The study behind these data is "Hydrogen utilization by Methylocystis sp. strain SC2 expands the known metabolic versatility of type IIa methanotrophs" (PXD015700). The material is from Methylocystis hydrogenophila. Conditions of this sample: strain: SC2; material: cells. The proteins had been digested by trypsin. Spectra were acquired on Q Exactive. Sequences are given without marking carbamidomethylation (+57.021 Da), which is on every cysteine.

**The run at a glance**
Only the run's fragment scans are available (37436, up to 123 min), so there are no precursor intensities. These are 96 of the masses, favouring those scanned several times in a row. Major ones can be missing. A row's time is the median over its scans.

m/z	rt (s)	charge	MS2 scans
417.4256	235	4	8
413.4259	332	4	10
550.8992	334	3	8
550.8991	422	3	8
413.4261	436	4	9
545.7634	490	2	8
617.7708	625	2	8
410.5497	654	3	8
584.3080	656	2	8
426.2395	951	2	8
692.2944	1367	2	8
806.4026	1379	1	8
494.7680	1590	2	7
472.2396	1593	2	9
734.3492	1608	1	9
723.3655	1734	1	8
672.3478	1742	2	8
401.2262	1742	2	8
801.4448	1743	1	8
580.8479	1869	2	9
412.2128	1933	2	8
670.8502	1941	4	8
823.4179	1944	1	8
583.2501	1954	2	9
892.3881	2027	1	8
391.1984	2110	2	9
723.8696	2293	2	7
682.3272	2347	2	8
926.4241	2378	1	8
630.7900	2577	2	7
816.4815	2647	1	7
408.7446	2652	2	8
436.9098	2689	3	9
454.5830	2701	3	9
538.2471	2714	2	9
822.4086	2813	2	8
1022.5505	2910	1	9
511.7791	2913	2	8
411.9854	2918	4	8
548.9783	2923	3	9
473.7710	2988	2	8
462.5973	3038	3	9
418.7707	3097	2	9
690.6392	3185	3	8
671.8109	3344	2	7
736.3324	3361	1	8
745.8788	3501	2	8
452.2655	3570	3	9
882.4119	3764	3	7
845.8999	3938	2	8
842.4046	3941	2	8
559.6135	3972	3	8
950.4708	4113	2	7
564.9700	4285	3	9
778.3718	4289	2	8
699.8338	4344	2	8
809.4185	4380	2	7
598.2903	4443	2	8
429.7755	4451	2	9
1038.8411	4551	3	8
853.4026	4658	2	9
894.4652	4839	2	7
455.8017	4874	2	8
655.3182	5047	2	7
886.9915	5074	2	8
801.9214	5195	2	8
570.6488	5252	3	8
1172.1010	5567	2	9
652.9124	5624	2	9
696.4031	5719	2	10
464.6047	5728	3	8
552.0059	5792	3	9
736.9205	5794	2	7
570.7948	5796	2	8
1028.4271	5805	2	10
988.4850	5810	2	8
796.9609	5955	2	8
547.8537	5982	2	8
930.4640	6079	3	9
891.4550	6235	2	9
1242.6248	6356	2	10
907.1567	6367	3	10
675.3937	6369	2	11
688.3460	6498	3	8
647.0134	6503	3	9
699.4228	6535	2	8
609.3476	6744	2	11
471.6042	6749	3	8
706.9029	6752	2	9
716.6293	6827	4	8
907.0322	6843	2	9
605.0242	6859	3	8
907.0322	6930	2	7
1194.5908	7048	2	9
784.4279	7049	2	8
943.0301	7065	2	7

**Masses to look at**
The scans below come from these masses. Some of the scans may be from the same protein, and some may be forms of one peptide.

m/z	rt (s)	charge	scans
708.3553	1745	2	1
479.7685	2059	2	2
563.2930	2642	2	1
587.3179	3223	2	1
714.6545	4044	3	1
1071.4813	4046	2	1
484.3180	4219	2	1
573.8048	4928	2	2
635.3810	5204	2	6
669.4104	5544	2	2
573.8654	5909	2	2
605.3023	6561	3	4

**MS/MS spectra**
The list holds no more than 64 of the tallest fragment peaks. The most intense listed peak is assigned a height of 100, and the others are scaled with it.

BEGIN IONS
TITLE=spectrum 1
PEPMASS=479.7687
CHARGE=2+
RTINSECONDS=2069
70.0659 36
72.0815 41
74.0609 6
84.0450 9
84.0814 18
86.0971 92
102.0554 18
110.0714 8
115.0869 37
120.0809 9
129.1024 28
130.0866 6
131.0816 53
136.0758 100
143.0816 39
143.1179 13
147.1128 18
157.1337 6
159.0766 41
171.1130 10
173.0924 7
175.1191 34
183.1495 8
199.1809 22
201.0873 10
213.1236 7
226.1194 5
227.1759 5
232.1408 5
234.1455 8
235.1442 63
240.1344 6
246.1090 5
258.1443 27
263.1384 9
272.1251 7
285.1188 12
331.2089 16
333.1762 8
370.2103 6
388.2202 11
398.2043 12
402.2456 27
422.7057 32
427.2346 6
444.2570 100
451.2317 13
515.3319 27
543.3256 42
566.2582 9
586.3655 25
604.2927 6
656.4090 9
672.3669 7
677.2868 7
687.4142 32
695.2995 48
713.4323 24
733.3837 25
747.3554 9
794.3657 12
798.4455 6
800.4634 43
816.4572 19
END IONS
First choice: SASGLVPTAR, probability 99%
Source protein: LysR family transcriptional regulator (EHO51_14360, A0A3G8M996, Methylocystis rosea)
Peak identities: 175.1191: y1; 444.2570: y4; 543.3256: y5; 656.4090: y6; 713.4323: y7; 800.4634: y8; 159.0766: b2; 246.1090: b3; 427.2346: y4-NH3; 285.1188: b4-H2O; 398.2043: b5-H2O; 131.0816: a2; 240.1344: SGL-H2O internal; 258.1443: SGL internal; 70.0659: imm. P; 72.0815: imm. V; 74.0609: imm. T; 86.0971: imm. L/I
Probable co-eluting peptide: AAETALAGVR [z=2] - 143.0816: b2; 272.1251: b3; 331.2089: y3; 402.2456: y4; 515.3319: y5; 586.3655: y6; 687.4142: y7; 816.4572: y8

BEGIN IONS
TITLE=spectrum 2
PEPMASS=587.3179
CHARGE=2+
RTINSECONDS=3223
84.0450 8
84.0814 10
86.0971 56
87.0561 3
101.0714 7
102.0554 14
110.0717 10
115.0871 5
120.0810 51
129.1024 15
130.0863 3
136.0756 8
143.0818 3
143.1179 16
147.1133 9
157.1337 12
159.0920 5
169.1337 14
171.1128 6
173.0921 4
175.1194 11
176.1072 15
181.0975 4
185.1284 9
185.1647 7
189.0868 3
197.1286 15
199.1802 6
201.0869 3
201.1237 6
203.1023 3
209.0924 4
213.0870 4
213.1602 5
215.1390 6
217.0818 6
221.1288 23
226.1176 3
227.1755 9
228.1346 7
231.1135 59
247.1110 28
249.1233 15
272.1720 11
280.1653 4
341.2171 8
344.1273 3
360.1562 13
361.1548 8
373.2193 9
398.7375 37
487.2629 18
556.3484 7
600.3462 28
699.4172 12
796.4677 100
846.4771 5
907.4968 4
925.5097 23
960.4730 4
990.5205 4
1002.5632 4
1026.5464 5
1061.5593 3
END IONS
First choice: FTEPVLNTPR, probability 99%
Source protein: TonB-dependent receptor plug domain-containing protein (F7D13_08010, A0ABX6ELA2, Methylocystis rosea)
Peak identities: 175.1194: y1; 272.1720: y2; 373.2193: y3; 487.2629: y4; 600.3462: y5; 699.4172: y6; 796.4677: y7; 398.7375: y7^2+; 925.5097: y8; 249.1233: b2; 907.4968: y8-H2O; 231.1135: b2-H2O; 360.1562: b3-H2O; 221.1288: a2; 169.1337: PV-CO internal; 185.1647: VL-CO internal; 197.1286: PV internal; 213.1602: VL internal; 228.1346: LN internal; 84.0450: imm. E-H2O; 86.0971: imm. L/I; 87.0561: imm. N; 102.0554: imm. E; 120.0810: imm. F

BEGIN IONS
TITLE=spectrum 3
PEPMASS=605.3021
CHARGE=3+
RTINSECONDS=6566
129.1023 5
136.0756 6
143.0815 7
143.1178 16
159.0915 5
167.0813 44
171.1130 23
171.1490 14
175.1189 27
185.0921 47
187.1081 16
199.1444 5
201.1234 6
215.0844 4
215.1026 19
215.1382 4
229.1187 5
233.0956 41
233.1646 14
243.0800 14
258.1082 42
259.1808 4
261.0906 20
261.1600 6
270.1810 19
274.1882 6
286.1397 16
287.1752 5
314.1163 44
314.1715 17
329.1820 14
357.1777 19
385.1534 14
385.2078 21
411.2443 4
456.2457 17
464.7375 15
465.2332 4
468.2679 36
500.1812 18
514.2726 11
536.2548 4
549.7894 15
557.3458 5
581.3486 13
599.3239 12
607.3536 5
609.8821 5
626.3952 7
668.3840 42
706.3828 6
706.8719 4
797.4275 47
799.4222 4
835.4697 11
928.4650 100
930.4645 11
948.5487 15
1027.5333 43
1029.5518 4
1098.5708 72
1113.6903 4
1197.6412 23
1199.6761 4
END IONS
First choice: EMAADVVAVMESLGHVR, probability 99%
Source protein: Alpha/beta hydrolase (F7D13_09700, A0ABX6EI92, Methylocystis rosea)
Peak identities: 175.1189: y1; 274.1882: y2; 411.2443: y3; 468.2679: y4; 581.3486: y5; 668.3840: y6; 797.4275: y7; 928.4650: y8; 464.7375: y8^2+; 1027.5333: y9; 514.2726: y9^2+; 1098.5708: y10; 549.7894: y10^2+; 1197.6412: y11; 599.3239: y11^2+; 261.0906: b2; 243.0800: b2-H2O; 314.1163: b3-H2O; 385.1534: b4-H2O; 500.1812: b5-H2O; 233.0956: a2; 143.0815: AA internal; 143.1178: VA-CO internal; 171.1130: VA internal; 171.1490: VV-CO internal; 187.1081: DV-CO internal; 199.1444: VV internal; 201.1234: SL internal; 215.1026: DV internal; 258.1082: AAD internal; 270.1810: VVA internal; 286.1397: ADV internal; 314.1715: DVV internal; 357.1777: AADV internal; 385.2078: ADVV internal

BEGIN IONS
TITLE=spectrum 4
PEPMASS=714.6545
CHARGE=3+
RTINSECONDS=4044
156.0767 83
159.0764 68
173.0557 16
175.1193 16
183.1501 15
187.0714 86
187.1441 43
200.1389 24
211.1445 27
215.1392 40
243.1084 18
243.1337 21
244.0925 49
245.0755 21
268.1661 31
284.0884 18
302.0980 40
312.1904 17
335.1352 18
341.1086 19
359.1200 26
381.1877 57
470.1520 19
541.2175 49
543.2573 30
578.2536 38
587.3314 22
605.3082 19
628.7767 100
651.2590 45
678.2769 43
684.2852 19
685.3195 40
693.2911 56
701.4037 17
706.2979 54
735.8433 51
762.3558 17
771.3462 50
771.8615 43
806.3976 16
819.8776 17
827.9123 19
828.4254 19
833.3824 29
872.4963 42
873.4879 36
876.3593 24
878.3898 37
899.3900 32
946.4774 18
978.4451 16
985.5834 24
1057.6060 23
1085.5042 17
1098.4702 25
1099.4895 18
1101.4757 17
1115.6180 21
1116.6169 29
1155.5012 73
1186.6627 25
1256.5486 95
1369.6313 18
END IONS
First choice: GEGDELATITGGYSLHCPQH, probability 99%
Source protein: DUF1707 domain-containing protein (F7D13_16295, A0ABX6EKZ5, Methylocystis rosea)
Peak identities: 156.0767: y1; 381.1877: y3; 541.2175: y4; 678.2769: y5; 878.3898: y7; 1098.4702: y9; 1155.5012: y10; 578.2536: y10^2+; 1256.5486: y11; 628.7767: y11^2+; 1369.6313: y12; 685.3195: y12^2+; 735.8433: y13^2+; 978.4451: y18^2+; 187.0714: b2; 244.0925: b3; 359.1200: b4; 762.3558: y14-H2O^2+; 341.1086: b4-H2O; 470.1520: b5-H2O; 159.0764: a2; 173.0557: GD internal; 187.1441: TI-CO internal; 215.1392: TI internal; 243.1337: EL internal; 245.0755: DE internal; 284.0884: EGD-H2O internal; 302.0980: EGD internal

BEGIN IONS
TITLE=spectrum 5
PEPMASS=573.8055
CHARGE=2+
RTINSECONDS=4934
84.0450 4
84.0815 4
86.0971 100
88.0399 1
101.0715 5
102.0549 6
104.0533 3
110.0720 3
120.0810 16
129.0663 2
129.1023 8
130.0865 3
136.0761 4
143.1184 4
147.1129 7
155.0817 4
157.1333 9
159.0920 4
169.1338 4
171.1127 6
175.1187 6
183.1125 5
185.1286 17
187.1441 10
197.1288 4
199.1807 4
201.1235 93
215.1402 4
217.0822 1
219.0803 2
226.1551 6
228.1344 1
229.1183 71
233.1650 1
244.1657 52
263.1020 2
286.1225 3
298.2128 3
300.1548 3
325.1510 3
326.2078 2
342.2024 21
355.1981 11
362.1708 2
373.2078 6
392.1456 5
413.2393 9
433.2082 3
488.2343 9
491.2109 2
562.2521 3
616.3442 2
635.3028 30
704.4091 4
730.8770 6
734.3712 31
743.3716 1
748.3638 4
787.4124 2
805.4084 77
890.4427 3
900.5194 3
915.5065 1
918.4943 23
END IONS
First choice: DLIAVFDEPK, probability 99%
Source protein: Sigma-70 family RNA polymerase sigma factor (EHO51_20035, A0A3G8MC95, Methylocystis rosea)
Peak identities: 147.1129: y1; 244.1657: y2; 373.2078: y3; 488.2343: y4; 635.3028: y5; 734.3712: y6; 805.4084: y7; 918.4943: y8; 229.1183: b2; 342.2024: b3; 413.2393: b4; 129.1023: y1-H2O; 130.0865: y1-NH3; 226.1551: y2-H2O; 355.1981: y3-H2O; 88.0399: a1; 201.1235: a2; 143.1184: AV-CO internal; 157.1333: IA-CO internal; 171.1127: AV internal; 185.1286: IA internal; 263.1020: FD internal; 298.2128: LIA internal; 362.1708: VFD internal; 392.1456: FDE internal; 433.2082: AVFD internal; 491.2109: VFDE internal; 84.0450: imm. E-H2O; 84.0815: imm. K-NH3; 86.0971: imm. L/I; 102.0549: imm. E; 120.0810: imm. F

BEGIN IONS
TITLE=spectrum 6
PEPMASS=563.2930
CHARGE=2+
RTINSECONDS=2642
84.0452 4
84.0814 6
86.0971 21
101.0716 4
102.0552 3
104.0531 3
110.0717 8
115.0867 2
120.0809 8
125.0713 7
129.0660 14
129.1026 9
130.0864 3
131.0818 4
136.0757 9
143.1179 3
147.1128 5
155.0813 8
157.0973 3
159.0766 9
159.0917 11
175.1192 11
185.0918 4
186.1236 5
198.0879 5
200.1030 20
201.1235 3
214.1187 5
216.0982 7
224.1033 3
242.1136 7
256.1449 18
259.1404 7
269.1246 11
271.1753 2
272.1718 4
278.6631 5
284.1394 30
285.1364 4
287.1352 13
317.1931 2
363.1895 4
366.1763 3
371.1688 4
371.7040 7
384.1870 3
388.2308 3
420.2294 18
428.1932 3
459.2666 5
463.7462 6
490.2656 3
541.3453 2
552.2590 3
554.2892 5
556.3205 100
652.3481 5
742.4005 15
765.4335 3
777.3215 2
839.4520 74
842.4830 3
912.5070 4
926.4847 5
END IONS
First choice: none found

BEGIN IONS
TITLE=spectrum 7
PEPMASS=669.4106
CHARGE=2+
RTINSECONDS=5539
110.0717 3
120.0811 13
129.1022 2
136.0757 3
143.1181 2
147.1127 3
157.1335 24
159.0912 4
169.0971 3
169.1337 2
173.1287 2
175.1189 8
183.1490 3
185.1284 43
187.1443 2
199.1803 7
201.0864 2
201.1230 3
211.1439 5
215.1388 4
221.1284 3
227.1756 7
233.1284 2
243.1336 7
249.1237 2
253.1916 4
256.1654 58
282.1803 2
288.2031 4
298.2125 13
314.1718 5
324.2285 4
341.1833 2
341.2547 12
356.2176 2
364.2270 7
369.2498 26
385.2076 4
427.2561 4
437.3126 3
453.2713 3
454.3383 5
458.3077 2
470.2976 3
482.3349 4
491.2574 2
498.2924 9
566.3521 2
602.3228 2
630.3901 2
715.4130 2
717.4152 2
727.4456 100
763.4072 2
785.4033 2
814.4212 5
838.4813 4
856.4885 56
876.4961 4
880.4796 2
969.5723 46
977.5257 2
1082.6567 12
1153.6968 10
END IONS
First choice: ALALLEPTAAVLR, probability 99%
Source protein: LysR family transcriptional regulator (EHO51_14360, A0A3G8M996, Methylocystis rosea)
Peak identities: 175.1189: y1; 288.2031: y2; 458.3077: y4; 630.3901: y6; 727.4456: y7; 364.2270: y7^2+; 856.4885: y8; 969.5723: y9; 1082.6567: y10; 1153.6968: y11; 185.1284: b2; 256.1654: b3; 369.2498: b4; 482.3349: b5; 838.4813: y8-H2O; 157.1335: a2; 341.2547: a4; 454.3383: a5; 199.1803: LL-CO internal; 215.1388: LE-CO internal; 227.1756: LL internal; 243.1336: LE internal; 298.2125: LAL internal; 341.1833: PTAA internal; 356.2176: LLE internal; 427.2561: ALLE internal; 453.2713: LLEP internal

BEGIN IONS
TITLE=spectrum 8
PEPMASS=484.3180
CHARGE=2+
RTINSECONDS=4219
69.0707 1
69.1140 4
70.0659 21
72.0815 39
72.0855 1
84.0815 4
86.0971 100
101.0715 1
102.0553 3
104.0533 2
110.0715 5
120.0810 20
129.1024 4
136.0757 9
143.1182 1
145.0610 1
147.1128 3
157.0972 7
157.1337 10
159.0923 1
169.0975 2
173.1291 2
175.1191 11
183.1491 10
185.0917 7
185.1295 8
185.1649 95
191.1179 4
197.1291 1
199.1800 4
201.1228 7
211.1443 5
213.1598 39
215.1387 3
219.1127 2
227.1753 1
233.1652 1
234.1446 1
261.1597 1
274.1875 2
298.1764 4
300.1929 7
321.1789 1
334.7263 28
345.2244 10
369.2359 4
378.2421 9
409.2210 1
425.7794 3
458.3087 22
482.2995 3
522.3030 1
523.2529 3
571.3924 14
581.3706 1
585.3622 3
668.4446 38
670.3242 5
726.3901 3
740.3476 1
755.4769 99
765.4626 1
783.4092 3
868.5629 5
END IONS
First choice: VISPILAVR, probability 99%
Source protein: TonB-dependent receptor plug domain-containing protein (F7D13_08010, A0ABX6ELA2, Methylocystis rosea)
Peak identities: 175.1191: y1; 274.1875: y2; 345.2244: y3; 458.3087: y4; 571.3924: y5; 668.4446: y6; 334.7263: y6^2+; 755.4769: y7; 378.2421: y7^2+; 868.5629: y8; 213.1598: b2; 300.1929: b3; 369.2359: y7-H2O^2+; 425.7794: y8-H2O^2+; 185.1649: a2; 157.0972: SP-CO internal; 173.1291: IS-CO internal; 183.1491: PI-CO internal; 185.0917: SP internal; 199.1800: IL-CO internal; 201.1228: IS internal; 211.1443: PI internal; 227.1753: IL internal; 298.1764: ISP internal; 70.0659: imm. P; 72.0815: imm. V; 86.0971: imm. L/I
Probable co-eluting peptide: ALLFAMSSK [z=2] - 147.1128: y1; 185.1295: b2; 234.1446: y2; 321.1789: y3; 523.2529: y5; 670.3242: y6; 783.4092: y7

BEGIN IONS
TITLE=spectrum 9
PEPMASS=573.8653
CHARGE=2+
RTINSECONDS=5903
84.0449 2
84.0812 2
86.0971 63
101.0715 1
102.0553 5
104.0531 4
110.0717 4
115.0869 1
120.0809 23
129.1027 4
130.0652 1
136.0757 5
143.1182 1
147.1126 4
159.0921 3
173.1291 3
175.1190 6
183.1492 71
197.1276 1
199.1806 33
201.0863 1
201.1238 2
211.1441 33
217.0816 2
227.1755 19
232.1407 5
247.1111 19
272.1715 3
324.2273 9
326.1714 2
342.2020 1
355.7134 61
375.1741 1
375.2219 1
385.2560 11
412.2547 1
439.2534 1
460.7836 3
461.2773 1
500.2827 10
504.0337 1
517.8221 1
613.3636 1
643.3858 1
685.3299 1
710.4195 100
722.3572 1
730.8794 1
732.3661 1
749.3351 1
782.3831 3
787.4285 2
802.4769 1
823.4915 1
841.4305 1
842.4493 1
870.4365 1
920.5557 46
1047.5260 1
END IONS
First choice: ILPIPIDLPR, probability 99%
Source protein: LysR family transcriptional regulator (EHO51_14360, A0A3G8M996, Methylocystis rosea)
Peak identities: 175.1190: y1; 272.1715: y2; 385.2560: y3; 500.2827: y4; 613.3636: y5; 710.4195: y6; 355.7134: y6^2+; 412.2547: y7^2+; 920.5557: y8; 460.7836: y8^2+; 227.1755: b2; 324.2273: b3; 199.1806: a2; 183.1492: LP-CO internal; 211.1441: LP internal; 326.1714: PID internal; 342.2020: IDL internal; 439.2534: IPID internal; 86.0971: imm. L/I

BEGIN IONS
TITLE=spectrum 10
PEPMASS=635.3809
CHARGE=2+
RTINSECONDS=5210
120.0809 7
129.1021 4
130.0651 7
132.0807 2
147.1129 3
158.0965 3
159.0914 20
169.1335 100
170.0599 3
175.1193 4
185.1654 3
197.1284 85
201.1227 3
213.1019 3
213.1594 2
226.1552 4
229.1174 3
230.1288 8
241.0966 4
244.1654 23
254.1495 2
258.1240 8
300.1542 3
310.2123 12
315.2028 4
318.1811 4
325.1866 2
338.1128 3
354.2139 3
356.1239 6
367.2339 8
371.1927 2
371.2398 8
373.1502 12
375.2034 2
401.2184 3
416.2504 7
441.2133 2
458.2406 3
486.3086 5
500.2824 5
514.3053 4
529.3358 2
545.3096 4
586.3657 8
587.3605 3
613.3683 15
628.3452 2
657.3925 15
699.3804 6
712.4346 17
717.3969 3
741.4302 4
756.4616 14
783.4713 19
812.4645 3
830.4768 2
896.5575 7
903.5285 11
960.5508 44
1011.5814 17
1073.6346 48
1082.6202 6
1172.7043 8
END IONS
First choice: unidentified

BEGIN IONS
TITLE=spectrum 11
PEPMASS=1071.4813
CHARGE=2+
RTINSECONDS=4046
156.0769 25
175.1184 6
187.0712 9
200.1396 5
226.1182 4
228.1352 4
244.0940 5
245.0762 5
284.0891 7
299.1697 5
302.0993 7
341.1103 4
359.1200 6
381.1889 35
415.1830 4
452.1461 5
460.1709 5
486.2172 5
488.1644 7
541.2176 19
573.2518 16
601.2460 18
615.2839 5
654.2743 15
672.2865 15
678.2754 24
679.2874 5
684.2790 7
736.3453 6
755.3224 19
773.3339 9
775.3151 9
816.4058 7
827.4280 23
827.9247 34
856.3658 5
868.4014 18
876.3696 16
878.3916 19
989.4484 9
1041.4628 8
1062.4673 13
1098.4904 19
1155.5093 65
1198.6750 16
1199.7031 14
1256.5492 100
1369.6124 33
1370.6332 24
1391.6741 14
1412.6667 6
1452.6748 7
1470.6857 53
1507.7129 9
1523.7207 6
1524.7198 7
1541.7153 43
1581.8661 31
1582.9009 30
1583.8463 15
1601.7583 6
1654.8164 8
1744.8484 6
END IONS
The same neutral mass as scan 4, at another charge and at about the same time. Recurring here: that scan's y3, y4, y5, y7, y9, y10, y11 and y12.
First choice: GEGDELATITGGYSLHCPQH, probability 99%
Source protein: DUF1707 domain-containing protein (F7D13_16295, A0ABX6EKZ5, Methylocystis rosea)
Peak identities: 156.0769: y1; 381.1889: y3; 541.2176: y4; 678.2754: y5; 878.3916: y7; 1041.4628: y8; 1098.4904: y9; 1155.5093: y10; 1256.5492: y11; 1369.6124: y12; 1470.6857: y13; 1541.7153: y14; 1654.8164: y15; 187.0712: b2; 244.0940: b3; 359.1200: b4; 488.1644: b5; 601.2460: b6; 672.2865: b7; 773.3339: b8; 1601.7583: b16; 1452.6748: y13-H2O; 1523.7207: y14-H2O; 1524.7198: y14-NH3; 341.1103: b4-H2O; 654.2743: b7-H2O; 755.3224: b8-H2O; 868.4014: b9-H2O; 460.1709: a5; 573.2518: a6; 1062.4673: precursor-H2O^2+; 226.1182: PQ internal; 245.0762: DE internal; 284.0891: EGD-H2O internal; 302.0993: EGD internal; 415.1830: GDEL internal

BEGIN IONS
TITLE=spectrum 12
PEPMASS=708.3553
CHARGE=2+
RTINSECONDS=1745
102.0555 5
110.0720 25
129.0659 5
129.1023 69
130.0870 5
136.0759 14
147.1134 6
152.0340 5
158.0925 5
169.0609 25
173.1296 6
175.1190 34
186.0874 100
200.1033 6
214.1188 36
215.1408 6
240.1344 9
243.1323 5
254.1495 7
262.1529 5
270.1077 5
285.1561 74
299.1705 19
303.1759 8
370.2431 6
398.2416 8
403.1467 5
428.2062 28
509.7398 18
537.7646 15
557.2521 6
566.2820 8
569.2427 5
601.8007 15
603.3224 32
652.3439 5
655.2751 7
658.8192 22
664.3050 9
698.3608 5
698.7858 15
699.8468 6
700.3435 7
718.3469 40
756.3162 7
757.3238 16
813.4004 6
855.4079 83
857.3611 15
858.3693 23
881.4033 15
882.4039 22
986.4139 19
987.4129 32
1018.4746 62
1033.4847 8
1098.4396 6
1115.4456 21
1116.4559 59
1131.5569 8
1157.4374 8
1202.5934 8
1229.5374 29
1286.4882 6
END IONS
First choice: VNALYHDSNVAGR, probability 99%
Source protein: TonB-dependent receptor plug domain-containing protein (F7D13_08010, A0ABX6ELA2, Methylocystis rosea)
Peak identities: 175.1190: y1; 303.1759: y3; 603.3224: y6; 718.3469: y7; 855.4079: y8; 428.2062: y8^2+; 1018.4746: y9; 509.7398: y9^2+; 1131.5569: y10; 566.2820: y10^2+; 1202.5934: y11; 601.8007: y11^2+; 658.8192: y12^2+; 214.1188: b2; 285.1561: b3; 398.2416: b4; 698.3608: b6; 158.0925: y1-NH3; 700.3435: y7-H2O; 882.4039: b8-H2O; 370.2431: a4; 699.8468: precursor-NH3^2+; 129.0659: AG internal; 110.0720: imm. H; 136.0759: imm. Y
Probable co-eluting peptide: GQIEETTSDYDR [z=2] - 186.0874: b2; 299.1705: b3; 756.3162: y6; 857.3611: y7; 986.4139: y8; 1115.4456: y9

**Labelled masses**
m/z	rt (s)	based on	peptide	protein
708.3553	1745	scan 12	VNALYHDSNVAGR	TonB-dependent receptor plug domain-containing protein (A0ABX6ELA2)
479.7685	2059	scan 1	SASGLVPTAR	LysR family transcriptional regulator (A0A3G8M996)
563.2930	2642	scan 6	unknown	-
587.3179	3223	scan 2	FTEPVLNTPR	TonB-dependent receptor plug domain-containing protein (A0ABX6ELA2)
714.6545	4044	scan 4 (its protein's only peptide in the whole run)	GEGDELATITGGYSLHCPQH	DUF1707 domain-containing protein (A0ABX6EKZ5) (rests on one peptide)
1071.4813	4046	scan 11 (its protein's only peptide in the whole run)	GEGDELATITGGYSLHCPQH	DUF1707 domain-containing protein (A0ABX6EKZ5) (rests on one peptide)
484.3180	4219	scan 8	VISPILAVR	TonB-dependent receptor plug domain-containing protein (A0ABX6ELA2)
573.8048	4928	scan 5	DLIAVFDEPK	Sigma-70 family RNA polymerase sigma factor (A0A3G8MC95)
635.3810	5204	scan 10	unknown	-
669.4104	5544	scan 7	ALALLEPTAAVLR	LysR family transcriptional regulator (A0A3G8M996)
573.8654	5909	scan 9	ILPIPIDLPR	LysR family transcriptional regulator (A0A3G8M996)
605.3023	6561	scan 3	EMAADVVAVMESLGHVR	Alpha/beta hydrolase (A0ABX6EI92)

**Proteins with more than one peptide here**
- Scans 1, 7 and 9: 3 peptides of LysR family transcriptional regulator (EHO51_14360, A0A3G8M996, Methylocystis rosea). These scans cover residues 57-79 and 265-274 of its 321 residues.
- Scans 2, 8 and 12: 3 peptides of TonB-dependent receptor plug domain-containing protein (F7D13_08010, A0ABX6ELA2, Methylocystis rosea). These scans cover residues 134-143 and 273-294 of its 827 residues.